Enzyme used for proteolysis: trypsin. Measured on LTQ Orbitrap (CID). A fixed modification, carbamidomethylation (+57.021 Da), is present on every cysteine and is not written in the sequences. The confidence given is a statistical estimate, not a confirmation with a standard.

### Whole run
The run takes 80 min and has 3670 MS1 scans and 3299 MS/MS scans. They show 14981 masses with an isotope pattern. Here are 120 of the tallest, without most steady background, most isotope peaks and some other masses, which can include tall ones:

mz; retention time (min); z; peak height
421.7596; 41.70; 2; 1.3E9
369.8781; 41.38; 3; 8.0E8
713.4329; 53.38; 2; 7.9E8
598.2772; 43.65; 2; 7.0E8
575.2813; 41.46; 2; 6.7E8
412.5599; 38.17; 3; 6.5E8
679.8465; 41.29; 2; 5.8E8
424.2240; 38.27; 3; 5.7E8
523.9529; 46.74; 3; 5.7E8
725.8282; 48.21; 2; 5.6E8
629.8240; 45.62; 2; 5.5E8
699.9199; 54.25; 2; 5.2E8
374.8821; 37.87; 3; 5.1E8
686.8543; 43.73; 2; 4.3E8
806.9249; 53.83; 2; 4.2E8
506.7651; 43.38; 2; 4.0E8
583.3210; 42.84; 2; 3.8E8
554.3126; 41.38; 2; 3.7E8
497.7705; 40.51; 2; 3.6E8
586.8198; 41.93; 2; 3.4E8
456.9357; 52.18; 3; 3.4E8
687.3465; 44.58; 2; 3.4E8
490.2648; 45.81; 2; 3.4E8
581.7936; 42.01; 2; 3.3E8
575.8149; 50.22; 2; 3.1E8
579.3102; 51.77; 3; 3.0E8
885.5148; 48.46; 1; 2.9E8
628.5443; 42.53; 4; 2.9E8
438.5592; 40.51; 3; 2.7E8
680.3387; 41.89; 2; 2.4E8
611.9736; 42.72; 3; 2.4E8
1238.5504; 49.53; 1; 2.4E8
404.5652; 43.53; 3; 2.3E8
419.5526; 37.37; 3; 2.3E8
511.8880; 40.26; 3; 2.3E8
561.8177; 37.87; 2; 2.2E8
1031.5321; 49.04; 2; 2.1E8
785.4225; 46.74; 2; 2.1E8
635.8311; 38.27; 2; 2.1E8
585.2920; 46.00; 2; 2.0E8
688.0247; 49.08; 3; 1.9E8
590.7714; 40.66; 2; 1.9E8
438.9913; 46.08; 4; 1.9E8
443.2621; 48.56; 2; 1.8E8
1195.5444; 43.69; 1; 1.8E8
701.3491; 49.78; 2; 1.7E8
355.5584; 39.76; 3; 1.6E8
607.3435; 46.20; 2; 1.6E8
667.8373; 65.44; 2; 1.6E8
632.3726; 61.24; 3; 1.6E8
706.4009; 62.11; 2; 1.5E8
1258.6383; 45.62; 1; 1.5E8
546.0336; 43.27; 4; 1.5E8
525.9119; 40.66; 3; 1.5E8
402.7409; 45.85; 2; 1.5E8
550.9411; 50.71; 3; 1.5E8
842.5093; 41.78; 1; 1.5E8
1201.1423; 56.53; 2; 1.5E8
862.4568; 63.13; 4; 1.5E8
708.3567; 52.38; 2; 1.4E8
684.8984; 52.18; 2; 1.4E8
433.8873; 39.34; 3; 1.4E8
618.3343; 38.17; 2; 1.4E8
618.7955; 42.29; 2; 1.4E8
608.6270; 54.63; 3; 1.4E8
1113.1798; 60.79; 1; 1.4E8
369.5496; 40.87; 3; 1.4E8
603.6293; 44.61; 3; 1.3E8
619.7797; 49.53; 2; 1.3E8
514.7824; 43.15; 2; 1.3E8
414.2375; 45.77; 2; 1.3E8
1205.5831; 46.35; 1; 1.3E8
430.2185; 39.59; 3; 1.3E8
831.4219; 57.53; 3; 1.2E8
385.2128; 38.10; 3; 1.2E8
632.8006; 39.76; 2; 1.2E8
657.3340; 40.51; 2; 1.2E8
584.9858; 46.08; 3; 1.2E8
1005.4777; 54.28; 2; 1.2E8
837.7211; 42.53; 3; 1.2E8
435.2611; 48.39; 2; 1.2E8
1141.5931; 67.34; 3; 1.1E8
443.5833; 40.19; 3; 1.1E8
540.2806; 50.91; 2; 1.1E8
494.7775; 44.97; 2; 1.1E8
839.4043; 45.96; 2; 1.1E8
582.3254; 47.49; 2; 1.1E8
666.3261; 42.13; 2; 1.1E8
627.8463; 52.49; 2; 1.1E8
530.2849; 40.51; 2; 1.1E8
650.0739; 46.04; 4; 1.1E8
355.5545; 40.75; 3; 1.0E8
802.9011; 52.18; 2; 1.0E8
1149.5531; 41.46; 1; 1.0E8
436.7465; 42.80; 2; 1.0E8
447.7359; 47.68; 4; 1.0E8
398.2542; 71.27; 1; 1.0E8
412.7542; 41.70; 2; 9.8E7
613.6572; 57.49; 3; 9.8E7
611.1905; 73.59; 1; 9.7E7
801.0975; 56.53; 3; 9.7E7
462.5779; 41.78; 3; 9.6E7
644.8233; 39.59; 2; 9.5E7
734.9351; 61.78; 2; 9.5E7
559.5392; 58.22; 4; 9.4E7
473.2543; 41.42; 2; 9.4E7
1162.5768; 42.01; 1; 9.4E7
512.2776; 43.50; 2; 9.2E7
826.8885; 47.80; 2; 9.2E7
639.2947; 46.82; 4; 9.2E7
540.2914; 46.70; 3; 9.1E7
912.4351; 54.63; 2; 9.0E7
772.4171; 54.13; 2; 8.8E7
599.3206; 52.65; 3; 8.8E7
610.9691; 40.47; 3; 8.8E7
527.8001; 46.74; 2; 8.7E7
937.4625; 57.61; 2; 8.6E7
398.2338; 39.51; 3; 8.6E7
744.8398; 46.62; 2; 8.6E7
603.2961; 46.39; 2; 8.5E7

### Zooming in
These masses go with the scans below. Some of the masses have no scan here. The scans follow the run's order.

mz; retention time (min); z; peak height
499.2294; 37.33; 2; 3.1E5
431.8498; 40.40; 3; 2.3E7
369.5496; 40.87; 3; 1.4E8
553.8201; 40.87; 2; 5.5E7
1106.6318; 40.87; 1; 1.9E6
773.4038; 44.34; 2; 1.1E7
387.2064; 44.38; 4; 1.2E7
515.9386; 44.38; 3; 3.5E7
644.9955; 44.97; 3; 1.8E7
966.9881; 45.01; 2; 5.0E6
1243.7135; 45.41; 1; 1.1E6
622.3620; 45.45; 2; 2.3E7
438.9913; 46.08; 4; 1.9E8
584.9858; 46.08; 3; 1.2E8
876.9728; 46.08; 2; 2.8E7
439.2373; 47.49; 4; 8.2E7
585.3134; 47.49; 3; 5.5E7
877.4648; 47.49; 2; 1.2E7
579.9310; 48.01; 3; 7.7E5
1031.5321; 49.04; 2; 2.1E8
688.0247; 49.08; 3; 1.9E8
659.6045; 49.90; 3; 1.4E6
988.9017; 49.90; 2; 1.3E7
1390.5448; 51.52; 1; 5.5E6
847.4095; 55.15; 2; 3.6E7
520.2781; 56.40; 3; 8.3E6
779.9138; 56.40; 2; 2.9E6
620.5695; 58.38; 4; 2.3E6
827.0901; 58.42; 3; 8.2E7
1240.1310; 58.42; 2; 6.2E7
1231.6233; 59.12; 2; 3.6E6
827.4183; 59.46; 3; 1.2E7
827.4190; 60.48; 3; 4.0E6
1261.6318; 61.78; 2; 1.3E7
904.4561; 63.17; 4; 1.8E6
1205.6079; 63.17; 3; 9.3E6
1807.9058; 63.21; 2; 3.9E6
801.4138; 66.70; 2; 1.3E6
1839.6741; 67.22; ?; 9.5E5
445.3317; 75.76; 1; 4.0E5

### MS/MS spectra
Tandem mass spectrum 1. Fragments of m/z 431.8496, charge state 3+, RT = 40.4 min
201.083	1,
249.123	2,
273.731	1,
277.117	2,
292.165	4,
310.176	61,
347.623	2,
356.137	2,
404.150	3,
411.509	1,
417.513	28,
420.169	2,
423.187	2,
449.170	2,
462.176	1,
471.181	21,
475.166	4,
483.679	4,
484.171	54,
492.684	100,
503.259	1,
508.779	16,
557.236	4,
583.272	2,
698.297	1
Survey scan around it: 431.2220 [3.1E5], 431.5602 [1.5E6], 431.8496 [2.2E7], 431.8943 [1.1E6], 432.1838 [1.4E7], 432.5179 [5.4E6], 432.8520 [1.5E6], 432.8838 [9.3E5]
Suggested sequence: (+43.01)-HMHFDGTDYK
How sure: 80%
Next best: another sequence or form [20%]
Fragment annotation: {"y2": 310.176, "y5": 583.272, "y6": 698.297, "y7++": 423.187, "y9++": 557.236, "b3": 449.170, "b5++": 356.137, "b8++": 492.684, "y2-H2O": 292.165, "b8-H2O++": 483.679}

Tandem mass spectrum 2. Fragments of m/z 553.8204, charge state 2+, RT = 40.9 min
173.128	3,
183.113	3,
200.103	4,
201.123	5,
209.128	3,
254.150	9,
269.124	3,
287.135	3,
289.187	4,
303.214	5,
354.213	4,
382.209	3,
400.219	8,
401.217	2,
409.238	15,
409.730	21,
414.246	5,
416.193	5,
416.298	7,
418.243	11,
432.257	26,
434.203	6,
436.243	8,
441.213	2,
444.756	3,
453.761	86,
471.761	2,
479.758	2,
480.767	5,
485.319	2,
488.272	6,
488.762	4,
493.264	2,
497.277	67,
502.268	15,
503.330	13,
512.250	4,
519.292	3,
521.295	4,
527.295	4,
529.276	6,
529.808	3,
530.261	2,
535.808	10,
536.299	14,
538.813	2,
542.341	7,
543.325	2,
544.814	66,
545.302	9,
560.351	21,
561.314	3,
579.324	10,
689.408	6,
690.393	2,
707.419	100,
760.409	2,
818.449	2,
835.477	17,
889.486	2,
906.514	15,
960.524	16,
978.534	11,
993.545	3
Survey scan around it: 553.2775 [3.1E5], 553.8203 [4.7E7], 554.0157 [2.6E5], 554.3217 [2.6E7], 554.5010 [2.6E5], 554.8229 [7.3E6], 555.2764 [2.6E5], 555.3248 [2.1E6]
Suggested sequence: LSAQFGSLRK
How sure: 99%
Fragment annotation: {"y2": 303.214, "y3": 416.298, "y4": 503.330, "y5": 560.351, "y6": 707.419, "y6++": 354.213, "y7": 835.477, "y7++": 418.243, "y8": 906.514, "y8++": 453.761, "y9": 993.545, "y9++": 497.277, "b2": 201.123, "b4": 400.219, "b9": 960.524, "b9++": 480.767, "y4-H2O": 485.319, "y5-H2O": 542.341, "y5-NH3": 543.325, "y6-H2O": 689.408, "y6-NH3": 690.393, "y7-NH3": 818.449, "y7-H2O++": 409.238, "y7-NH3++": 409.730, "y8-NH3": 889.486, "y8-H2O++": 444.756, "y9-H2O++": 488.272, "y9-NH3++": 488.762, "b2-H2O": 183.113, "b3-H2O": 254.150, "b4-H2O": 382.209, "b5-H2O": 529.276, "b5-NH3": 530.261, "b9-H2O++": 471.761, "a2": 173.128, "parent-H2O++": 544.814, "parent-NH3++": 545.302, "internal-AQ": 200.103, "internal-SAQ-H2O": 269.124, "internal-SAQ": 287.135, "internal-GSLR": 414.246, "internal-SAQF": 434.203}

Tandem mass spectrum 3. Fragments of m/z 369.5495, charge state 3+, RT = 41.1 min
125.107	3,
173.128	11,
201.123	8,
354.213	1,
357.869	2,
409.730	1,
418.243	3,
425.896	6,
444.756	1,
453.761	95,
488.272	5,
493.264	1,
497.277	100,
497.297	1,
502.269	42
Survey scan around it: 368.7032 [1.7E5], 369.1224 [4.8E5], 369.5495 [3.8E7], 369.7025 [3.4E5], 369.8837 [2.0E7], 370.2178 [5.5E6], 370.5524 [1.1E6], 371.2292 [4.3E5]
Same neutral mass as scan 2, at another charge and at about the same time. The peaks in common include that scan's b2, y6++, y7++, y8++ and y9++.
Suggested sequence: LSAQFGSLRK
How sure: 90%
Fragment annotation: {"y6++": 354.213, "y7++": 418.243, "y8++": 453.761, "y9++": 497.277, "b2": 201.123, "y7-NH3++": 409.730, "y8-H2O++": 444.756, "y9-H2O++": 488.272, "a2": 173.128}

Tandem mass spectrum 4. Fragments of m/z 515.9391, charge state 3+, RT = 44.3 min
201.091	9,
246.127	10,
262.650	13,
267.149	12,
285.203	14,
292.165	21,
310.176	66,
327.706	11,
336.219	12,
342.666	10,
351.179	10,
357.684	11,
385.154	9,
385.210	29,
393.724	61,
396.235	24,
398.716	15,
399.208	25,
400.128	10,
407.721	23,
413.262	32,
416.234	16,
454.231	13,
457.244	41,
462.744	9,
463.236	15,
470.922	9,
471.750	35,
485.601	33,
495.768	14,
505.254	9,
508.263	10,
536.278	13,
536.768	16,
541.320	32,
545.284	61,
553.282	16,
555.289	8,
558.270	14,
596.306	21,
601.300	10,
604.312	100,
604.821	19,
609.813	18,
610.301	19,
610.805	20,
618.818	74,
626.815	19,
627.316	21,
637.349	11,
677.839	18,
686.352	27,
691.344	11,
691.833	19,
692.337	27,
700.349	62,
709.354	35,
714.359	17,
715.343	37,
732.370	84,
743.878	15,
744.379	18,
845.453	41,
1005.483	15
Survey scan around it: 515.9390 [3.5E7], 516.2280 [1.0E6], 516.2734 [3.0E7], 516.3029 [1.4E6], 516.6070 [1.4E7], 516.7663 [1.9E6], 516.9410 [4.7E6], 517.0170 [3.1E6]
Suggested sequence: RKQQCLQFFYK
How sure: 99%
Fragment annotation: {"y2": 310.176, "y3": 457.244, "y4": 604.312, "y5": 732.370, "y6": 845.453, "y7": 1005.483, "b2": 285.203, "b3": 413.262, "b4": 541.320, "b5++": 351.179, "b6++": 407.721, "b7++": 471.750, "b8++": 545.284, "b9++": 618.818, "b10++": 700.349, "y2-H2O": 292.165, "y5-NH3": 715.343, "b3-NH3": 396.235, "b4-NH3++": 262.650, "b5-NH3++": 342.666, "b6-H2O++": 398.716, "b6-NH3++": 399.208, "b7-H2O++": 462.744, "b7-NH3++": 463.236, "b8-H2O++": 536.278, "b8-NH3++": 536.768, "b9-H2O++": 609.813, "b9-NH3++": 610.301, "b10-H2O++": 691.344, "b10-NH3++": 691.833, "b9-NH3++ isotope": 610.805, "b10-NH3++ isotope": 692.337}

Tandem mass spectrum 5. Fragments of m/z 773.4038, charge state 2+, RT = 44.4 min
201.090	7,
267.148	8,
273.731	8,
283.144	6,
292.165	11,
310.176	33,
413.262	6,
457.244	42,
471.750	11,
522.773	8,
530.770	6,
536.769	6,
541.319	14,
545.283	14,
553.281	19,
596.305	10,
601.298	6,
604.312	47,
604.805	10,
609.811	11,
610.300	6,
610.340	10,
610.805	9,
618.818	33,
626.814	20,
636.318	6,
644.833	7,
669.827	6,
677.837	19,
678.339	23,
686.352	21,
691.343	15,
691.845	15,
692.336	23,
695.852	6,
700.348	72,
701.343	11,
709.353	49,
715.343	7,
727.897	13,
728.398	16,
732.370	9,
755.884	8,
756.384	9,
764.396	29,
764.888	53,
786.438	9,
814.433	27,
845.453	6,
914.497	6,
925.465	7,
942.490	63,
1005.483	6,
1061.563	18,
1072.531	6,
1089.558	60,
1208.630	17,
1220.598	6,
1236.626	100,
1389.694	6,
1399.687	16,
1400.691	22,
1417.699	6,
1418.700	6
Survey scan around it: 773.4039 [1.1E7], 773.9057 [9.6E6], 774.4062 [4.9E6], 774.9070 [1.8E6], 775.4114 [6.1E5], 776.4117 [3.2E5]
The same neutral mass as scan 4, at another charge and at about the same time. Recurring here: that scan's b9++, b10++, y2, y3, y4, y5, y6 and y7.
Suggested sequence: RKQQCLQFFYK
How sure: 99%
Fragment annotation: {"y2": 310.176, "y3": 457.244, "y4": 604.312, "y5": 732.370, "y6": 845.453, "y7": 1005.483, "y10": 1389.694, "b3": 413.262, "b4": 541.319, "b5": 701.343, "b6": 814.433, "b7": 942.490, "b7++": 471.750, "b8": 1089.558, "b8++": 545.283, "b9": 1236.626, "b9++": 618.818, "b10": 1399.687, "b10++": 700.348, "y2-H2O": 292.165, "y5-NH3": 715.343, "b7-NH3": 925.465, "b8-NH3": 1072.531, "b8-NH3++": 536.769, "b9-H2O++": 609.811, "b9-NH3++": 610.300, "b10-H2O++": 691.343, "a6": 786.438, "a7": 914.497, "a8": 1061.563, "a9": 1208.630, "parent-H2O++": 764.396, "parent-NH3++": 764.888, "b9-NH3++ isotope": 610.805, "b10-H2O++ isotope": 691.845, "b10 isotope": 1400.691}

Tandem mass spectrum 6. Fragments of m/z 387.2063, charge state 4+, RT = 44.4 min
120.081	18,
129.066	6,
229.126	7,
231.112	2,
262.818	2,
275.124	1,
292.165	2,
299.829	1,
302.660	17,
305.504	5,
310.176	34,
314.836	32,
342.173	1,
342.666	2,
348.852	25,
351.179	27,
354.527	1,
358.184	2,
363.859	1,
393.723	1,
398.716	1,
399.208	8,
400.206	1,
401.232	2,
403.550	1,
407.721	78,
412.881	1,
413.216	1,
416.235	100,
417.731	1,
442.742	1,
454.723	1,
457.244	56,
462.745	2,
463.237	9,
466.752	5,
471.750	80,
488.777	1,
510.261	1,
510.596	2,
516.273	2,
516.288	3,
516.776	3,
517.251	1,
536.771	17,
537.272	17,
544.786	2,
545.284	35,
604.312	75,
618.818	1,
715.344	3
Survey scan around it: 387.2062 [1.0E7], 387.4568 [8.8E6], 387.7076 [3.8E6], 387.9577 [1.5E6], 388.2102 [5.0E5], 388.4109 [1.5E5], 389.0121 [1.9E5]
The same neutral mass as scan 4, in a different charge state and at about the same time. Shared peaks include scan 4's b5++, b6++, b7++, b8++, b9++, y2, y3 and y4.
Suggested sequence: RKQQCLQFFYK
How sure: 99%
Fragment annotation: {"y2": 310.176, "y3": 457.244, "y3++": 229.126, "y4": 604.312, "y4++": 302.660, "b5++": 351.179, "b6++": 407.721, "b7++": 471.750, "b7+++": 314.836, "b8++": 545.284, "b8+++": 363.859, "b9++": 618.818, "b9+++": 412.881, "y2-H2O": 292.165, "y5-NH3": 715.344, "b5-H2O++": 342.173, "b5-NH3++": 342.666, "b6-H2O++": 398.716, "b6-NH3++": 399.208, "b7-H2O++": 462.745, "b7-NH3++": 463.237, "b8-NH3++": 536.771, "F immonium": 120.081, "b9+++ isotope": 413.216, "b8-NH3++ isotope": 537.272}

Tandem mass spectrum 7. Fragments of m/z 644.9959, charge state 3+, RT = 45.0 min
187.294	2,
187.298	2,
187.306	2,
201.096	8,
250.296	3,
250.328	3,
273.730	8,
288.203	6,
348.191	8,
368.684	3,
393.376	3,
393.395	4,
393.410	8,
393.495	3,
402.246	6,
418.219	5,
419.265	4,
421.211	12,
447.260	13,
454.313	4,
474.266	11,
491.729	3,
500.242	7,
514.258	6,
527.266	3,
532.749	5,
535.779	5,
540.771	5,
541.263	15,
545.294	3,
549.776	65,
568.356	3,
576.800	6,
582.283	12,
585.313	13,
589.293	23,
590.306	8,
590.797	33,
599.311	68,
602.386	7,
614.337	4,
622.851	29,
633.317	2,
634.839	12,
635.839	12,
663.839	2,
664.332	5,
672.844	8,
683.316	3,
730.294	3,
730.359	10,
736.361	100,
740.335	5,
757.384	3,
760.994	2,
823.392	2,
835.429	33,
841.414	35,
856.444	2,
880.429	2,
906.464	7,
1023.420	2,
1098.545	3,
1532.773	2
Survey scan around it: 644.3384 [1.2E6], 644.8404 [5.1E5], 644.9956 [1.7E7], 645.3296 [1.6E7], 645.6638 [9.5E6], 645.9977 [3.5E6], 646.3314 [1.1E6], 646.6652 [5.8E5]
Suggested sequence: VRVVNCQGNAVFDGELR
How sure: 99%
Fragment annotation: {"y2": 288.203, "y4": 474.266, "y5": 589.293, "y6": 736.361, "y6++": 368.684, "y7": 835.429, "y7++": 418.219, "y8": 906.464, "y12++": 683.316, "y13++": 740.335, "b4": 454.313, "b5": 568.356, "b7": 856.444, "b9++": 514.258, "b10": 1098.545, "b10++": 549.776, "b11++": 599.311, "b12++": 672.844, "b13++": 730.359, "b15++": 823.392, "b10-H2O++": 540.771, "b10-NH3++": 541.263, "b11-H2O++": 590.306, "b11-NH3++": 590.797, "b12-H2O++": 663.839, "b12-NH3++": 664.332}

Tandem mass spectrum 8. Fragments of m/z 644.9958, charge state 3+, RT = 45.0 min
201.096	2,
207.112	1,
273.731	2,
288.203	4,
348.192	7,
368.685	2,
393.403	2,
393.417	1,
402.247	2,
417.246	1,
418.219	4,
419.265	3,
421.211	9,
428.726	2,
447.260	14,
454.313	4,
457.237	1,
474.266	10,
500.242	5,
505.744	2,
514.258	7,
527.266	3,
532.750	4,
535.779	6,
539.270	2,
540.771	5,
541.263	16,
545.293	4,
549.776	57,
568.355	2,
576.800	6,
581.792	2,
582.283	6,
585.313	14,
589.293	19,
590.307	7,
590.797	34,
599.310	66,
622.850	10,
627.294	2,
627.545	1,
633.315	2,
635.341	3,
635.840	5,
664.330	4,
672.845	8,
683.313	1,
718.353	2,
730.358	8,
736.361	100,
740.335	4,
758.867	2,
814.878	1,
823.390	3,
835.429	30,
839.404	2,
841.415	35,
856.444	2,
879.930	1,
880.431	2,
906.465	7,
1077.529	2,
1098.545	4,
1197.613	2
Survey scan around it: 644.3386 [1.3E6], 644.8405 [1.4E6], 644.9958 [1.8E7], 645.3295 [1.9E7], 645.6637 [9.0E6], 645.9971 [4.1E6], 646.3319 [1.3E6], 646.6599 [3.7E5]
The same precursor as scan 7 and at about the same time. Recurring here: that scan's y5, y6, y6++, y7, y7++, y8, y12++ and y13++.
Suggested sequence: VRVVNCQGNAVFDGELR
How sure: 99%
Fragment annotation: {"y2": 288.203, "y3": 417.246, "y4": 474.266, "y5": 589.293, "y6": 736.361, "y6++": 368.685, "y7": 835.429, "y7++": 418.219, "y8": 906.465, "y10": 1077.529, "y10++": 539.270, "y12++": 683.313, "y13++": 740.335, "y15++": 839.404, "b4": 454.313, "b5": 568.355, "b7": 856.444, "b7++": 428.726, "b8++": 457.237, "b9++": 514.258, "b10": 1098.545, "b10++": 549.776, "b11": 1197.613, "b11++": 599.310, "b12++": 672.845, "b13++": 730.358, "b14++": 758.867, "b15++": 823.390, "b16++": 879.930, "y6-H2O": 718.353, "b9-NH3++": 505.744, "b10-H2O++": 540.771, "b10-NH3++": 541.263, "b11-H2O++": 590.307, "b11-NH3++": 590.797, "b12-NH3++": 664.330, "b15-NH3++": 814.878, "b16++ isotope": 880.431}

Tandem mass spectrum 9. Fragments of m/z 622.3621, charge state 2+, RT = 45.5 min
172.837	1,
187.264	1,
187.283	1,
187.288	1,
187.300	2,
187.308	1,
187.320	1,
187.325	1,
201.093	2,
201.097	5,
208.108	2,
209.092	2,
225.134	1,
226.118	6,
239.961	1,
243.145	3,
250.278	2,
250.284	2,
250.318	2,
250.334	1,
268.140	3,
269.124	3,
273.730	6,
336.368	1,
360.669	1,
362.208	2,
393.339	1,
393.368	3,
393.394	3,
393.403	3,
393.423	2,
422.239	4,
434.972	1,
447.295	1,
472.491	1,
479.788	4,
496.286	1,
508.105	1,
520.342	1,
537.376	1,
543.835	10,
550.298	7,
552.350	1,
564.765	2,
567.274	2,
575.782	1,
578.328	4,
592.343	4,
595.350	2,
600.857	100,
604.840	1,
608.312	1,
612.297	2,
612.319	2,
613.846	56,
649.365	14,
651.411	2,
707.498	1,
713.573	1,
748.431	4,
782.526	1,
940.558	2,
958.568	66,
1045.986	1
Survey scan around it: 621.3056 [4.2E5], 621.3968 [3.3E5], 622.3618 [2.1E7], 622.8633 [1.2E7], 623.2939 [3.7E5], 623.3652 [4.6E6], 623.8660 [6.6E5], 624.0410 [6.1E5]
Suggested sequence: (+43.01)-NKPLVVQFQK
How sure: 85%
Next best: another sequence or form [15%]
Fragment annotation: {"y3": 422.239, "y4": 550.298, "y5": 649.365, "y6": 748.431, "y8": 958.568, "y8++": 479.788, "y9++": 543.835, "b4": 496.286, "b5": 595.350, "b2-H2O": 268.140, "b2-NH3": 269.124, "b5-NH3": 578.328, "parent-NH3++": 613.846}

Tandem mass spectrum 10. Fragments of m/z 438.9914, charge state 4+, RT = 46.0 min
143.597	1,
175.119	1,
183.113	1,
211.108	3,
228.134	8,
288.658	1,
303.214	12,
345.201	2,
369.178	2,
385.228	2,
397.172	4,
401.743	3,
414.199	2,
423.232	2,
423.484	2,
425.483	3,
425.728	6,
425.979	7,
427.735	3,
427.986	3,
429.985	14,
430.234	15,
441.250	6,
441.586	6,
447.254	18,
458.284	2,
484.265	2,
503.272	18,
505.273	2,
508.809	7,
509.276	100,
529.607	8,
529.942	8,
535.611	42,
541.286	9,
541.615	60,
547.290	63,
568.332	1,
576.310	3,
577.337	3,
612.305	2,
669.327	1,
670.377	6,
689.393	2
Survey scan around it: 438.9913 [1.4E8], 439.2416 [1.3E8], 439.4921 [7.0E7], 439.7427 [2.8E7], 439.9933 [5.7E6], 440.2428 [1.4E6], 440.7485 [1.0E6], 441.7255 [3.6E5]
Suggested sequence: INGEWHTIILASDKR
How sure: 99%
Fragment annotation: {"y1": 175.119, "y2": 303.214, "y4": 505.273, "y5": 576.310, "y5++": 288.658, "y6": 689.393, "y6++": 345.201, "y7++": 401.743, "y8++": 458.284, "y9++": 508.809, "y10++": 577.337, "y10+++": 385.228, "y11++": 670.377, "y11+++": 447.254, "y13+++": 509.276, "y14+++": 547.290, "b2": 228.134, "b4": 414.199, "y2-NH3++": 143.597, "y10-H2O++": 568.332, "b2-NH3": 211.108, "b4-NH3": 397.172}

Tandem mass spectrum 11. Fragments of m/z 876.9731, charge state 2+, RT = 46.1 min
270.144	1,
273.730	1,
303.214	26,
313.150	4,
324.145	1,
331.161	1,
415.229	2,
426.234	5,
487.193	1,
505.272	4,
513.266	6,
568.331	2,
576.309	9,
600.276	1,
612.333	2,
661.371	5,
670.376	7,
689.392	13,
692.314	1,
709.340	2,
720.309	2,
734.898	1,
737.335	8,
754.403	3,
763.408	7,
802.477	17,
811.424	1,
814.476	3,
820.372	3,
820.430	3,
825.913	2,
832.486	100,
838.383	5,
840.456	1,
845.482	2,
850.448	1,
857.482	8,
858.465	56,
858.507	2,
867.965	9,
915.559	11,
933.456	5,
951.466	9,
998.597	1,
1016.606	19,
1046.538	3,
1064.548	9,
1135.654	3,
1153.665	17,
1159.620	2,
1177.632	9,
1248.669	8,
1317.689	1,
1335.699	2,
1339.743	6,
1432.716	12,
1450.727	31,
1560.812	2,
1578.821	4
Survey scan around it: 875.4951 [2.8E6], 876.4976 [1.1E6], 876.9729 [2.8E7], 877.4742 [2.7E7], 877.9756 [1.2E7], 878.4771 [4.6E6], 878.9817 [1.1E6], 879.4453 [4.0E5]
Same neutral mass as scan 10, at another charge and at about the same time. The peaks in common include scan 10's y2, y4, y5, y6 and y11++.
Suggested sequence: INGEWHTIILASDKR
How sure: 99%
Fragment annotation: {"y2": 303.214, "y4": 505.272, "y5": 576.309, "y6": 689.392, "y7": 802.477, "y8": 915.559, "y9": 1016.606, "y10": 1153.665, "y11": 1339.743, "y11++": 670.376, "y12++": 734.898, "y13++": 763.408, "y14++": 820.430, "b5": 600.276, "b6": 737.335, "b7": 838.383, "b8": 951.466, "b9": 1064.548, "b10": 1177.632, "b11": 1248.669, "b12": 1335.699, "b13": 1450.727, "b14": 1578.821, "y9-H2O": 998.597, "y10-H2O": 1135.654, "y10-H2O++": 568.331, "y11-H2O++": 661.371, "y13-H2O++": 754.403, "y14-H2O++": 811.424, "b6-NH3": 720.309, "b7-H2O": 820.372, "b8-H2O": 933.456, "b9-H2O": 1046.538, "b10-H2O": 1159.620, "b12-H2O": 1317.689, "b13-H2O": 1432.716, "b14-H2O": 1560.812, "a6": 709.340, "parent-H2O++": 867.965, "internal-SDK-H2O": 313.150, "internal-WH": 324.145, "internal-SDK": 331.161, "internal-NGEW": 487.193}

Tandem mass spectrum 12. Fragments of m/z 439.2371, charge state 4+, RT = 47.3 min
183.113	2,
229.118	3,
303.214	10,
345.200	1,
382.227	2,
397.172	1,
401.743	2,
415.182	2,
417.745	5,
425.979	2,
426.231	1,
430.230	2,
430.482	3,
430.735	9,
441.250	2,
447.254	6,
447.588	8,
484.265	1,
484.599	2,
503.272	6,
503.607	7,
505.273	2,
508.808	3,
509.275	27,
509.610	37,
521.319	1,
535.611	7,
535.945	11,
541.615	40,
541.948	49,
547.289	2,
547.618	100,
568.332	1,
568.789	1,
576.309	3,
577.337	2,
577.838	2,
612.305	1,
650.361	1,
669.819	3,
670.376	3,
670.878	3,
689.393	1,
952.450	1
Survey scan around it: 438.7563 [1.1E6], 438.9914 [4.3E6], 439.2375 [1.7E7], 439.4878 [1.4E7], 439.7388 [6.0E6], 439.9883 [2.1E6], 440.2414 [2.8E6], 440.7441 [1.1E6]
Relative to scan 10, this peptide measures about 0.98 Da heavier. The peaks in common include that scan's y6, y6++, y7++, y9++, y10++, y11++, y11+++ and y13+++. Moved by the same mass, divided by the ion's charge: scan 10's b2 to 229.118, b4 to 415.182, y14+++ to 547.618.
Suggested sequence: IN(+0.98)GEWHTIILASDKR
How sure: 98%
Fragment annotation: {"y2": 303.214, "y4": 505.273, "y5": 576.309, "y6": 689.393, "y6++": 345.200, "y7++": 401.743, "y9++": 508.808, "y10++": 577.337, "y11++": 670.376, "y11+++": 447.254, "y13+++": 509.275, "y14+++": 547.618, "b2": 229.118, "b4": 415.182, "b8": 952.450, "y10-H2O++": 568.332, "b4-H2O": 397.172, "y11+++ isotope": 447.588, "y13+++ isotope": 509.610, "y10++ isotope": 577.838, "y11++ isotope": 670.878}

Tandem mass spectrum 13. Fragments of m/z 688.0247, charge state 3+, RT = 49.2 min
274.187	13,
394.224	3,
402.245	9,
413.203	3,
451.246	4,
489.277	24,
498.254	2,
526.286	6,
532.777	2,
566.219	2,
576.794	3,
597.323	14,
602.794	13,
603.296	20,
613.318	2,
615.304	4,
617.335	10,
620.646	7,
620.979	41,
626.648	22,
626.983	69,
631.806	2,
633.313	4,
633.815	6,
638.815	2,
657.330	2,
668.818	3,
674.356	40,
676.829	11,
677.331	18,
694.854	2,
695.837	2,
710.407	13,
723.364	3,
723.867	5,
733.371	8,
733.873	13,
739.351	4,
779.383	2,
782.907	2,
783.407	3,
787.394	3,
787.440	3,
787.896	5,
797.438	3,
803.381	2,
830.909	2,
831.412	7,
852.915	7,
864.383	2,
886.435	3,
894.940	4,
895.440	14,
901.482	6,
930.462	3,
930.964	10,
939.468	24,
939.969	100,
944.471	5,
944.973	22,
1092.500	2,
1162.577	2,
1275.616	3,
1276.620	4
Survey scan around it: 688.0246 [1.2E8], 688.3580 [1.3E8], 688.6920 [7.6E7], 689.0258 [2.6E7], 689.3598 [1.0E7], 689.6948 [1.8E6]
Suggested sequence: AIPSEVLSNSYNLGQSQVR
How sure: 99%
Fragment annotation: {"y2": 274.187, "y3": 402.245, "y4": 489.277, "y5": 617.335, "y6": 674.356, "y7": 787.440, "y7++": 394.224, "y8": 901.482, "y8++": 451.246, "y9++": 532.777, "y11++": 633.313, "y12++": 676.829, "y13++": 733.371, "y14++": 782.907, "y17++": 939.468, "y17+++": 626.648, "b5": 498.254, "b6": 597.323, "b7": 710.407, "b8": 797.438, "b12": 1275.616, "y6-NH3": 657.330, "y17-H2O++": 930.462, "y17-NH3++": 930.964, "internal-PSEV": 413.203, "internal-PSEVL": 526.286, "internal-PSEVLS": 613.318, "y12++ isotope": 677.331, "y13++ isotope": 733.873, "b12 isotope": 1276.620}

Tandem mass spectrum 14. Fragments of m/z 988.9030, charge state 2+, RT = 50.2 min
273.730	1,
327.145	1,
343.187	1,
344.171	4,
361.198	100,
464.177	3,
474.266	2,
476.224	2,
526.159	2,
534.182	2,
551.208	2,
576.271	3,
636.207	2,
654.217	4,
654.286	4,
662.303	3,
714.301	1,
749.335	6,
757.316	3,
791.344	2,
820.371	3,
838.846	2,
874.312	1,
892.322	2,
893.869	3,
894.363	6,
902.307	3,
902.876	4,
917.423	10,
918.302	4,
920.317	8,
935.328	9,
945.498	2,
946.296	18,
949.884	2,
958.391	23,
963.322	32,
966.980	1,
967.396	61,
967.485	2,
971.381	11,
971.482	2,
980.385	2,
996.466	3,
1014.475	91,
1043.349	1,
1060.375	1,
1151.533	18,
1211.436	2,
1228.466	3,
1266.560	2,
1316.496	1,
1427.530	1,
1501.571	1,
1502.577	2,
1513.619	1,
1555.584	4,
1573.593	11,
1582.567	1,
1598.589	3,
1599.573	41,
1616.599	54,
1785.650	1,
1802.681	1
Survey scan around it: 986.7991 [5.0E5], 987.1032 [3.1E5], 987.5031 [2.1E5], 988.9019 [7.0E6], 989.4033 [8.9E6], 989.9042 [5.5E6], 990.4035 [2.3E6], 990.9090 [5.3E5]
Suggested sequence: (+43.01)-EQYSCDHPPASWDWR
How sure: 85%
Next best: another sequence or form [15%]
Fragment annotation: {"y2": 361.198, "y3": 476.224, "y4": 662.303, "y5": 749.335, "y6": 820.371, "y7": 917.423, "y8": 1014.475, "y9": 1151.533, "y9++": 576.271, "y10": 1266.560, "y12": 1513.619, "y12++": 757.316, "y13++": 838.846, "y14++": 902.876, "b3": 464.177, "b4": 551.208, "b7": 963.322, "b8": 1060.375, "b10": 1228.466, "b12": 1501.571, "b13": 1616.599, "b14": 1802.681, "y2-H2O": 343.187, "y2-NH3": 344.171, "y8-H2O": 996.466, "y14-H2O++": 893.869, "y14-NH3++": 894.363, "b4-NH3": 534.182, "b7-NH3": 946.296, "b8-NH3": 1043.349, "b10-NH3": 1211.436, "b13-H2O": 1598.589, "b13-NH3": 1599.573, "b14-NH3": 1785.650, "a7": 935.328, "parent-NH3++": 980.385, "internal-YSCD": 526.159, "internal-PPASWD": 654.286, "b12 isotope": 1502.577}

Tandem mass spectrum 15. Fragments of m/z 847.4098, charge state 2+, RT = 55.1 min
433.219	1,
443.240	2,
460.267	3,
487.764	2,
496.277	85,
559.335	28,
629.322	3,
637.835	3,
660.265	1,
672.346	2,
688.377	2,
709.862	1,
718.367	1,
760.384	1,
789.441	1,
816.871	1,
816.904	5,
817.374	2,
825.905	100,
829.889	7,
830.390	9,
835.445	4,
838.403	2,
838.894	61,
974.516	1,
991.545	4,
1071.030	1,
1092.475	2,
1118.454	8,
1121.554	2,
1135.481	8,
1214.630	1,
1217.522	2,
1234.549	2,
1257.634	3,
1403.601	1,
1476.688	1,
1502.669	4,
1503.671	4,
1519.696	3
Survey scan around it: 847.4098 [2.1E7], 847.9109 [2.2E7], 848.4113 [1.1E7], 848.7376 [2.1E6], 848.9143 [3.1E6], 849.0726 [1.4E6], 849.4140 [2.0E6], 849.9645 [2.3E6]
Suggested sequence: (+43.01)-MTGSPADRFEVWVR
How sure: 90%
Fragment annotation: {"y3": 460.267, "y4": 559.335, "y5": 688.377, "y6": 835.445, "y7": 991.545, "y7++": 496.277, "y10++": 637.835, "y12++": 709.862, "y13++": 760.384, "b10": 1135.481, "b11": 1234.549, "b13": 1519.696, "y3-NH3": 443.240, "y7-NH3": 974.516, "y7-NH3++": 487.764, "y10-NH3": 1257.634, "y10-NH3++": 629.322, "y11-H2O++": 672.346, "b10-NH3": 1118.454, "b11-NH3": 1217.522, "b12-NH3": 1403.601, "b13-NH3": 1502.669, "parent-H2O++": 838.403, "parent-NH3++": 838.894, "internal-RFE": 433.219, "b13-NH3 isotope": 1503.671}

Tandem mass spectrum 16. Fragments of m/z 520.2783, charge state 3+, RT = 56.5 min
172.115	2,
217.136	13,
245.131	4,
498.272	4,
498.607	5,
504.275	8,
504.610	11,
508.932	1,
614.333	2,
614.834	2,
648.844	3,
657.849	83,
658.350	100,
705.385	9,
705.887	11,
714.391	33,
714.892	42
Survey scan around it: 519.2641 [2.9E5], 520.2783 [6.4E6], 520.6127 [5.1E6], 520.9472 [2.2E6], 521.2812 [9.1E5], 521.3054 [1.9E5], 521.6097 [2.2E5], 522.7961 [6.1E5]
Suggested sequence: MLSSFLTEDLFKK
How sure: 90%
Fragment annotation: {"y10++": 614.333, "y11++": 657.849, "y12++": 714.391, "b2": 245.131, "y11-H2O++": 648.844, "y12-H2O++": 705.385, "y12-NH3++": 705.887, "a2": 217.136, "y10++ isotope": 614.834, "y11++ isotope": 658.350, "y12++ isotope": 714.892}

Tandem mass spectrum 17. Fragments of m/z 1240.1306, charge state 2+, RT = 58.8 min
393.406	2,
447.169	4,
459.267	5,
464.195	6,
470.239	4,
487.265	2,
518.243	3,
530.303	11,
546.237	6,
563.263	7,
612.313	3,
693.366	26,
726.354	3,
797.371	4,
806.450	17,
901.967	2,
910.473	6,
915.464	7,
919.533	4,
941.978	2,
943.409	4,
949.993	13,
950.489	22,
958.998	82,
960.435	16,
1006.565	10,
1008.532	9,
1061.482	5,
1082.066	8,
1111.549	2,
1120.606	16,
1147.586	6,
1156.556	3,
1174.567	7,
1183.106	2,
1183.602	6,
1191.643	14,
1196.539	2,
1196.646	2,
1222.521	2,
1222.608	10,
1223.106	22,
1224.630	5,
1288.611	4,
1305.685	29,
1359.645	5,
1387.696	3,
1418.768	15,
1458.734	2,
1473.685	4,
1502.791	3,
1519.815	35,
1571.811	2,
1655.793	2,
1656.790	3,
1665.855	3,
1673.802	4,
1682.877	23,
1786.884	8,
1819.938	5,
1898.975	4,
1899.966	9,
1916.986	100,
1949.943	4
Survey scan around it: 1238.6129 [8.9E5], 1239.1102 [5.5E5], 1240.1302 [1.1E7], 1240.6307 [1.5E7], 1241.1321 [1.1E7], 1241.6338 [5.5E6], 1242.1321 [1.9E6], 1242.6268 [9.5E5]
Suggested sequence: NAMFVPHYTLNANSIIYALNGR
How sure: 99%
Fragment annotation: {"y4": 459.267, "y5": 530.303, "y6": 693.366, "y7": 806.450, "y8": 919.533, "y9": 1006.565, "y10": 1120.606, "y11": 1191.643, "y12": 1305.685, "y13": 1418.768, "y14": 1519.815, "y15": 1682.877, "y16": 1819.938, "y16++": 910.473, "y17": 1916.986, "y17++": 958.998, "y18++": 1008.532, "y19++": 1082.066, "y20++": 1147.586, "y21++": 1183.106, "b4": 464.195, "b5": 563.263, "b7": 797.371, "b8": 960.435, "b9": 1061.482, "b10": 1174.567, "b11": 1288.611, "b12": 1359.645, "b13": 1473.685, "b15": 1673.802, "b16": 1786.884, "b17": 1949.943, "y14-NH3": 1502.791, "y15-NH3": 1665.855, "y16-NH3++": 901.967, "y17-H2O": 1898.975, "y17-NH3": 1899.966, "y17-H2O++": 949.993, "y17-NH3++": 950.489, "b4-NH3": 447.169, "b5-NH3": 546.237, "b8-NH3": 943.409, "b10-H2O": 1156.556, "b15-H2O": 1655.793, "b15-NH3": 1656.790, "internal-PHYTL": 612.313, "internal-PHYTLN": 726.354, "y21++ isotope": 1183.602}

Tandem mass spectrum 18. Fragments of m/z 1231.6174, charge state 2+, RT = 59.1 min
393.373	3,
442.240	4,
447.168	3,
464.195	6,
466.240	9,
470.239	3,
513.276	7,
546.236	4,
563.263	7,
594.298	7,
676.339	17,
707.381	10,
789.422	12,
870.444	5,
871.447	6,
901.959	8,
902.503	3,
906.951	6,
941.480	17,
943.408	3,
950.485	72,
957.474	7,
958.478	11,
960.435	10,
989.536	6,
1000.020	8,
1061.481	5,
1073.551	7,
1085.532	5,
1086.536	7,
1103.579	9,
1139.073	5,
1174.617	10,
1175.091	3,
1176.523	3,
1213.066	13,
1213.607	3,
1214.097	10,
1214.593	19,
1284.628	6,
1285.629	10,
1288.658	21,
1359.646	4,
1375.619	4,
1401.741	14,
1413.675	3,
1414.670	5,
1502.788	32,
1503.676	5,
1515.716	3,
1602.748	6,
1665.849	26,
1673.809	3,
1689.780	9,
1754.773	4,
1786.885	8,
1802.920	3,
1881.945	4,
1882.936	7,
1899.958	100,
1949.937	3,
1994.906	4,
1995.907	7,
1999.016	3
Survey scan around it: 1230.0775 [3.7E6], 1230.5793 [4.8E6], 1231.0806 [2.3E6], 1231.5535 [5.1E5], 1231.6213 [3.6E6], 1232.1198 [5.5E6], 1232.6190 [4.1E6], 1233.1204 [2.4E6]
Compared with scan 17, the neutral mass is about 17.03 Da lighter. Shared peaks include scan 17's b4, b5, b8, b9, b12, b15, b16 and b17. Shifted by that mass: that scan's y4 to 442.240, y5 to 513.276, y6 to 676.339, y7 to 789.422, y8 to 902.503.
Suggested sequence: NAMFVPHYTLNANSIIYALN(-17.03)GR
How sure: 70%
Next best: another sequence or form [30%]
Fragment annotation: {"y4": 442.240, "y5": 513.276, "y6": 676.339, "y7": 789.422, "y8": 902.503, "y9": 989.536, "y10": 1103.579, "y11": 1174.617, "y12": 1288.658, "y13": 1401.741, "y14": 1502.788, "y15": 1665.849, "y16": 1802.920, "y16++": 901.959, "y17": 1899.958, "y17++": 950.485, "y18": 1999.016, "y18++": 1000.020, "y19++": 1073.551, "y20++": 1139.073, "b4": 464.195, "b5": 563.263, "b8": 960.435, "b9": 1061.481, "b12": 1359.646, "b15": 1673.809, "b16": 1786.885, "b17": 1949.937, "y17-H2O": 1881.945, "y17-NH3": 1882.936, "y17-H2O++": 941.480, "b4-NH3": 447.168, "b5-NH3": 546.236, "b8-NH3": 943.408}

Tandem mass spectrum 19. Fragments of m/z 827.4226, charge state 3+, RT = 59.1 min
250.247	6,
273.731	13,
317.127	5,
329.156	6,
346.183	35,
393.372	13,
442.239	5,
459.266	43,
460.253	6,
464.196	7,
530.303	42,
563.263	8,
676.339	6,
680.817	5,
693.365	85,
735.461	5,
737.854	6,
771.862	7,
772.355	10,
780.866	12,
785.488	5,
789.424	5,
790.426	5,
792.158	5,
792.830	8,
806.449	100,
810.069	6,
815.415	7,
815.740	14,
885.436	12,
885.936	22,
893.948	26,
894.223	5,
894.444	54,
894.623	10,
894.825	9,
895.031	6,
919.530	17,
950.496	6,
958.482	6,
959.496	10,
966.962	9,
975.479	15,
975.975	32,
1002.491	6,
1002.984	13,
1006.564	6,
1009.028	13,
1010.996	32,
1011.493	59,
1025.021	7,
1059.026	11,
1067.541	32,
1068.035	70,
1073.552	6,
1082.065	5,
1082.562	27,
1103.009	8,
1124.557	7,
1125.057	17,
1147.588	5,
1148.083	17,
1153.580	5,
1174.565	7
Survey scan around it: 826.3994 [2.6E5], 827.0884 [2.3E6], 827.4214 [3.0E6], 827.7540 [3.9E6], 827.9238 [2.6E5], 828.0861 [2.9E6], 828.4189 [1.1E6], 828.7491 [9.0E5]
Compared with scan 17, this peptide measures about 1.00 Da heavier. Shared peaks include scan 17's b5, b10, y4, y5, y6, y7, y8 and y9. Moved by the same mass, divided by the ion's charge: scan 17's y17++ to 959.496, y18++ to 1009.028, y19++ to 1082.562, y20++ to 1148.083.
Suggested sequence: NAMFVPHYTLN(+0.98)ANSIIYALNGR
How sure: 80%
Next best: NAMFVPHYTLNAN(+0.98)SIIYALNGR [5%]; another sequence or form [15%]
The fragments leave the site open.
Fragment annotation (best match): {"y3": 346.183, "y4": 459.266, "y5": 530.303, "y6": 693.365, "y7": 806.449, "y8": 919.530, "y9": 1006.564, "y17++": 959.496, "y18++": 1009.028, "y19++": 1082.562, "y20++": 1148.083, "b3": 317.127, "b4": 464.196, "b5": 563.263, "b10": 1174.565, "b12++": 680.817, "b16++": 894.444, "b17++": 975.975, "b18++": 1011.493, "b19++": 1068.035, "b20++": 1125.057, "y3-NH3": 329.156, "y4-NH3": 442.239, "y6-NH3": 676.339, "y7-NH3": 789.424, "y17-H2O++": 950.496, "y19-H2O++": 1073.552, "b14-H2O++": 772.355, "b16-H2O++": 885.436, "b16-NH3++": 885.936, "b17-H2O++": 966.962, "b18-H2O++": 1002.491, "b18-NH3++": 1002.984, "b19-H2O++": 1059.026}

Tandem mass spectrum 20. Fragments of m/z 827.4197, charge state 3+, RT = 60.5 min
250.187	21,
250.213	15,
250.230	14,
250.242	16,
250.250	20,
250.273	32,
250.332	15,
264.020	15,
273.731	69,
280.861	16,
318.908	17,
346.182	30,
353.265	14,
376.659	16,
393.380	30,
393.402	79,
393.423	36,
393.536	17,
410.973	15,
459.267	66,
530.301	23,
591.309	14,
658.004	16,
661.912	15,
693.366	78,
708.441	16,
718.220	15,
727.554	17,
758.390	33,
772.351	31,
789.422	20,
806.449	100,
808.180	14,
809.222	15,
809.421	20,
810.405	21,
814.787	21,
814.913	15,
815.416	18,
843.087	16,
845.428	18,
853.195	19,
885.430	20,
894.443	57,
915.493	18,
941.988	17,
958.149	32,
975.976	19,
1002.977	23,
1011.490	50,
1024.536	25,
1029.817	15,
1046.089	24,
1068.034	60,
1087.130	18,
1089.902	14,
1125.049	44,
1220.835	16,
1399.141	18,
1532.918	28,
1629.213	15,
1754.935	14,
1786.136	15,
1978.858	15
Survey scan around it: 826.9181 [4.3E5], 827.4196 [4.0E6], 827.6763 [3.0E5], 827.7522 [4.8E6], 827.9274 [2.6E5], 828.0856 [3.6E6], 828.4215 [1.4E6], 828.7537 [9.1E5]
Suggested sequence: N(+0.98)AMFVPHYTLNANSIIYALNGR
How sure: 40%
Next best: NAMFVPHYTLN(+0.98)ANSIIYALNGR [25%]; NAMFVPHYTLNAN(+0.98)SIIYALNGR [10%]; another sequence or form [25%]
The fragments leave the site open.
Fragment annotation (best match): {"y3": 346.182, "y4": 459.267, "y5": 530.301, "y6": 693.366, "y7": 806.449, "b16++": 894.443, "b17++": 975.976, "b18++": 1011.490, "b19++": 1068.034, "b20++": 1125.049, "y7-NH3": 789.422, "b14-H2O++": 772.351, "b16-H2O++": 885.430, "b18-NH3++": 1002.977}

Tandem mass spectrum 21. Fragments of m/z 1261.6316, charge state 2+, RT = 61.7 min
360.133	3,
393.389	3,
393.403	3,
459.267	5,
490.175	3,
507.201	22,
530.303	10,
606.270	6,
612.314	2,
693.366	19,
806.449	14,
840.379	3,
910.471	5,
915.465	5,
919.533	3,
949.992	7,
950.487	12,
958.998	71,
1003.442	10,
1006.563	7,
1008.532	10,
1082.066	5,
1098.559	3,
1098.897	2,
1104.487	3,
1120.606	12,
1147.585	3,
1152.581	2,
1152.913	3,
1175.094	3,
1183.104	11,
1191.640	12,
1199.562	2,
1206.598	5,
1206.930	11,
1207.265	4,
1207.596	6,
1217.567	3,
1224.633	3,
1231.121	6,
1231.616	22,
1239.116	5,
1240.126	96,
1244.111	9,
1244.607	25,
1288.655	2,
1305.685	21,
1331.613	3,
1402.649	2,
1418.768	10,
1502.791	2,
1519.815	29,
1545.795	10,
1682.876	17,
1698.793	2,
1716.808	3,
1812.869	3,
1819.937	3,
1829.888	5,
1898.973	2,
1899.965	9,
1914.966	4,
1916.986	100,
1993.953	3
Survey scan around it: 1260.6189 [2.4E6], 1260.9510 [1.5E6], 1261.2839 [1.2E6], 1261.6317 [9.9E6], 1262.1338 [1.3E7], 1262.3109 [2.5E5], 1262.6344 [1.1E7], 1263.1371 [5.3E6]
Against scan 17, this peptide measures about 43.00 Da heavier. Recurring here: scan 17's y16, y16++, y17, y17++, y18++, y19++, y20++ and y21++. Shifted by that mass: scan 17's b4 to 507.201, b5 to 606.270, b7 to 840.379, b8 to 1003.442, b9 to 1104.487.
Suggested sequence: (+43.01)-NAMFVPHYTLNANSIIYALNGR
How sure: 80%
Next best: another sequence or form [20%]
Fragment annotation: {"y4": 459.267, "y5": 530.303, "y6": 693.366, "y7": 806.449, "y8": 919.533, "y9": 1006.563, "y10": 1120.606, "y11": 1191.640, "y12": 1305.685, "y13": 1418.768, "y14": 1519.815, "y15": 1682.876, "y16": 1819.937, "y16++": 910.471, "y17": 1916.986, "y17++": 958.998, "y18++": 1008.532, "y19++": 1082.066, "y20++": 1147.585, "y21++": 1183.104, "b3": 360.133, "b4": 507.201, "b5": 606.270, "b7": 840.379, "b8": 1003.442, "b9": 1104.487, "b10": 1217.567, "b11": 1331.613, "b12": 1402.649, "b15": 1716.808, "b16": 1829.888, "y12-NH3": 1288.655, "y14-NH3": 1502.791, "y17-H2O": 1898.973, "y17-NH3": 1899.965, "y17-H2O++": 949.992, "y17-NH3++": 950.487, "b4-NH3": 490.175, "b10-H2O": 1199.562, "b15-H2O": 1698.793, "b16-NH3": 1812.869, "internal-PHYTL": 612.314}

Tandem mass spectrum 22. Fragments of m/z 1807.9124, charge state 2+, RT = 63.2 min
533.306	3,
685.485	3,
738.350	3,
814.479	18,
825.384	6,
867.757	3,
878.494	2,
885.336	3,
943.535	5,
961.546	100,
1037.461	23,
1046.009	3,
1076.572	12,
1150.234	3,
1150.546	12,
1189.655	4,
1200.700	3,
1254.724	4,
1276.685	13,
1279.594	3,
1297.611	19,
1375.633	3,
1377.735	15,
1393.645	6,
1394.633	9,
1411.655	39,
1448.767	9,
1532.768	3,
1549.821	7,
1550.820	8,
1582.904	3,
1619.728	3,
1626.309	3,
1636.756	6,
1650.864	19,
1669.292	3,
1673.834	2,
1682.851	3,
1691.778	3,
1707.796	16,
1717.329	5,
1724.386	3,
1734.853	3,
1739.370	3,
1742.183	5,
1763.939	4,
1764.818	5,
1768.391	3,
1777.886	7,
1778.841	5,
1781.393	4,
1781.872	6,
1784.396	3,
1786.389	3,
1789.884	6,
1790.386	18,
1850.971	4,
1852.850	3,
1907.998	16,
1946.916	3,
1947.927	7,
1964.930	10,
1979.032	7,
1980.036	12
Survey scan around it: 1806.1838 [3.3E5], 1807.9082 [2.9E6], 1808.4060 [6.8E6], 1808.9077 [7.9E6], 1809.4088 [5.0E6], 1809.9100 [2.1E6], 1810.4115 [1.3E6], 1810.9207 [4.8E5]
Suggested sequence: HNIGQTSSPDIFNPQAGSITTATSLDFPALSWLK
How sure: 99%
Fragment annotation: {"y4": 533.306, "y7": 814.479, "y8": 961.546, "y9": 1076.572, "y10": 1189.655, "y11": 1276.685, "y12": 1377.735, "y13": 1448.767, "y14": 1549.821, "y15": 1650.864, "y16": 1763.939, "y17": 1850.971, "y18": 1907.998, "y19": 1979.032, "y33++": 1739.370, "b7": 738.350, "b8": 825.384, "b10": 1037.461, "b11": 1150.546, "b12": 1297.611, "b13": 1411.655, "b15": 1636.756, "b16": 1707.796, "b17": 1764.818, "b19": 1964.930, "b33++": 1734.853, "y8-H2O": 943.535, "y32-NH3++": 1673.834, "b12-H2O": 1279.594, "b13-H2O": 1393.645, "b13-NH3": 1394.633, "b15-NH3": 1619.728, "b19-H2O": 1946.916, "b19-NH3": 1947.927, "b32-H2O++": 1669.292, "y14 isotope": 1550.820, "y19 isotope": 1980.036}

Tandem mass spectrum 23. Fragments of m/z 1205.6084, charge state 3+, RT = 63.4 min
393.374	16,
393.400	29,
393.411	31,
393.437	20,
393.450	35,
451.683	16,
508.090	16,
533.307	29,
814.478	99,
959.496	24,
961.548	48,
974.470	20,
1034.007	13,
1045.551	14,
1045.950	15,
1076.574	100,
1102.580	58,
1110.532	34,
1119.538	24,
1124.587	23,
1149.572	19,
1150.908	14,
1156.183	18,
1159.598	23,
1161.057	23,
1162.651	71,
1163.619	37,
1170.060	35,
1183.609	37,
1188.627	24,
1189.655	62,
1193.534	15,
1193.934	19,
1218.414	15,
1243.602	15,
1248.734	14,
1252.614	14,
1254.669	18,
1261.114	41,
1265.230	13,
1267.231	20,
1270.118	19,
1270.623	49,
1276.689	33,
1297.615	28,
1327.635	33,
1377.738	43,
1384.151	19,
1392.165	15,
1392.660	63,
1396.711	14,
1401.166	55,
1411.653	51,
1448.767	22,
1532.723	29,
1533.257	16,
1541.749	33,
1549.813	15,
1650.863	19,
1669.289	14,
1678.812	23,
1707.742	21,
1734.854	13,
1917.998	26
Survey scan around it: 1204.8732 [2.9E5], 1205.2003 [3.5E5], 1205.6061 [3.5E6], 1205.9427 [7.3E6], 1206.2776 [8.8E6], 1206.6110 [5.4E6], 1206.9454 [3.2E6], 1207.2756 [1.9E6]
The same neutral mass as scan 22, at another charge and at about the same time. Recurring here: that scan's y8, y9, y10, y11, y12, y13, y14 and y15.
Suggested sequence: HNIGQTSSPDIFNPQAGSITTATSLDFPALSWLK
How sure: 90%
Fragment annotation: {"y4": 533.307, "y7": 814.478, "y8": 961.548, "y9": 1076.574, "y10": 1189.655, "y11": 1276.689, "y12": 1377.738, "y13": 1448.767, "y14": 1549.813, "y15": 1650.863, "y21++": 1102.580, "y22++": 1159.598, "y29++": 1533.257, "b12": 1297.615, "b13": 1411.653, "b22++": 1119.538, "b23++": 1170.060, "b25++": 1270.118, "b26++": 1327.635, "b27++": 1401.166, "b30++": 1541.749, "b33++": 1734.854, "y20-NH3++": 1045.551, "b19-NH3++": 974.470, "b22-H2O++": 1110.532, "b23-H2O++": 1161.057, "b25-H2O++": 1261.114, "b27-H2O++": 1392.165, "b27-NH3++": 1392.660, "b32-H2O++": 1669.289, "b25++ isotope": 1270.623}

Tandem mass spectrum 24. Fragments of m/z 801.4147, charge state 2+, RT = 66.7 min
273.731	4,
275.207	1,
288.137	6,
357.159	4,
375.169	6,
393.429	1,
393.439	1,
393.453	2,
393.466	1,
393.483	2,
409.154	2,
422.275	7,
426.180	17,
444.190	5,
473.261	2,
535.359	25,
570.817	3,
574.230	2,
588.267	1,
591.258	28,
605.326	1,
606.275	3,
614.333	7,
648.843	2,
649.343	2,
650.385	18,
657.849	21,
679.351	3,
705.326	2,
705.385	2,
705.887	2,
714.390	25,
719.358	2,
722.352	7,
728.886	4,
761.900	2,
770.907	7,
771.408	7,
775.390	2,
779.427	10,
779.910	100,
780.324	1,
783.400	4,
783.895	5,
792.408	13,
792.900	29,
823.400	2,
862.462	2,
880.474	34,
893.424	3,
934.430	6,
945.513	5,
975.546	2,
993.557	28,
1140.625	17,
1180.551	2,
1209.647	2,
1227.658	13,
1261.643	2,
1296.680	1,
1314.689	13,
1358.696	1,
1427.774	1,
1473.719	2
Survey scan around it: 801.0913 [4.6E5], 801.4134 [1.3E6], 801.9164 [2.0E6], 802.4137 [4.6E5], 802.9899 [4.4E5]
Compared with scan 16, the neutral mass is about 43.00 Da heavier. Shared peaks include scan 16's y10++, y11++ and y12++. Moved by the same mass: that scan's b2 to 288.137.
Suggested sequence: (+43.01)-MLSSFLTEDLFKK
How sure: 90%
Fragment annotation: {"y2": 275.207, "y3": 422.275, "y4": 535.359, "y5": 650.385, "y6": 779.427, "y7": 880.474, "y8": 993.557, "y9": 1140.625, "y9++": 570.817, "y10": 1227.658, "y10++": 614.333, "y11": 1314.689, "y11++": 657.849, "y12": 1427.774, "y12++": 714.390, "b2": 288.137, "b3": 375.169, "b6": 722.352, "b7": 823.400, "b10": 1180.551, "y7-H2O": 862.462, "y8-H2O": 975.546, "y10-H2O": 1209.647, "y10-H2O++": 605.326, "y11-H2O": 1296.680, "y11-H2O++": 648.843, "y12-H2O++": 705.385, "b3-H2O": 357.159, "b4-H2O": 444.190, "b5-H2O": 591.258, "b8-H2O": 934.430, "b12-H2O++": 719.358, "parent-H2O++": 792.408, "parent-NH3++": 792.900, "y11-H2O++ isotope": 649.343, "y12-H2O++ isotope": 705.887}

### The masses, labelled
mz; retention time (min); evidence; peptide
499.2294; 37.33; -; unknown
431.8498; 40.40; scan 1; (+43.01)-HMHFDGTDYK (uncertain)
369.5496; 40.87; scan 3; LSAQFGSLRK
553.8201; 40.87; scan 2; LSAQFGSLRK
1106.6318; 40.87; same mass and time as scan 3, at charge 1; LSAQFGSLRK
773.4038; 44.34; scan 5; RKQQCLQFFYK
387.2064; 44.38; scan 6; RKQQCLQFFYK
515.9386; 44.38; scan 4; RKQQCLQFFYK
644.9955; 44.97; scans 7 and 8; VRVVNCQGNAVFDGELR
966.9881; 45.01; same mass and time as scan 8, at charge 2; VRVVNCQGNAVFDGELR
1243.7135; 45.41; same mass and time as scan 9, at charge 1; (+43.01)-NKPLVVQFQK
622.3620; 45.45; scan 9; (+43.01)-NKPLVVQFQK
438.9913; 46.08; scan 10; INGEWHTIILASDKR
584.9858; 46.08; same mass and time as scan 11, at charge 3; INGEWHTIILASDKR
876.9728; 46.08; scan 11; INGEWHTIILASDKR
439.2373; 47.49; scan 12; IN(+0.98)GEWHTIILASDKR
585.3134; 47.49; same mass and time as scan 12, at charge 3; IN(+0.98)GEWHTIILASDKR
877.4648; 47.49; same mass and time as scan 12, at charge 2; IN(+0.98)GEWHTIILASDKR
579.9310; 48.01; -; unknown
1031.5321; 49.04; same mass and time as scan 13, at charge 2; AIPSEVLSNSYNLGQSQVR
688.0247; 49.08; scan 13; AIPSEVLSNSYNLGQSQVR
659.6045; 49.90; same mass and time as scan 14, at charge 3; (+43.01)-EQYSCDHPPASWDWR
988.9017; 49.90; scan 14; (+43.01)-EQYSCDHPPASWDWR
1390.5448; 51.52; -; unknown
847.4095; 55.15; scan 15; (+43.01)-MTGSPADRFEVWVR
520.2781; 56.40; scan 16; MLSSFLTEDLFKK
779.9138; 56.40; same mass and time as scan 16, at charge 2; MLSSFLTEDLFKK
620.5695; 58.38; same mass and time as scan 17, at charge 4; NAMFVPHYTLNANSIIYALNGR
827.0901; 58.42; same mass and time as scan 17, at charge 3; NAMFVPHYTLNANSIIYALNGR
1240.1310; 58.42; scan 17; NAMFVPHYTLNANSIIYALNGR
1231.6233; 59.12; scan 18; NAMFVPHYTLNANSIIYALN(-17.03)GR (uncertain)
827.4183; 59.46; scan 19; NAMFVPHYTLN(+0.98)ANSIIYALNGR (site uncertain)
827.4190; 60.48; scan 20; N(+0.98)AMFVPHYTLNANSIIYALNGR (only a guess)
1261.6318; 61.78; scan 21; (+43.01)-NAMFVPHYTLNANSIIYALNGR (uncertain)
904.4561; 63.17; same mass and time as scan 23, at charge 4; HNIGQTSSPDIFNPQAGSITTATSLDFPALSWLK
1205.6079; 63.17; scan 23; HNIGQTSSPDIFNPQAGSITTATSLDFPALSWLK
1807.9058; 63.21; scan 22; HNIGQTSSPDIFNPQAGSITTATSLDFPALSWLK
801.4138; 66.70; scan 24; (+43.01)-MLSSFLTEDLFKK
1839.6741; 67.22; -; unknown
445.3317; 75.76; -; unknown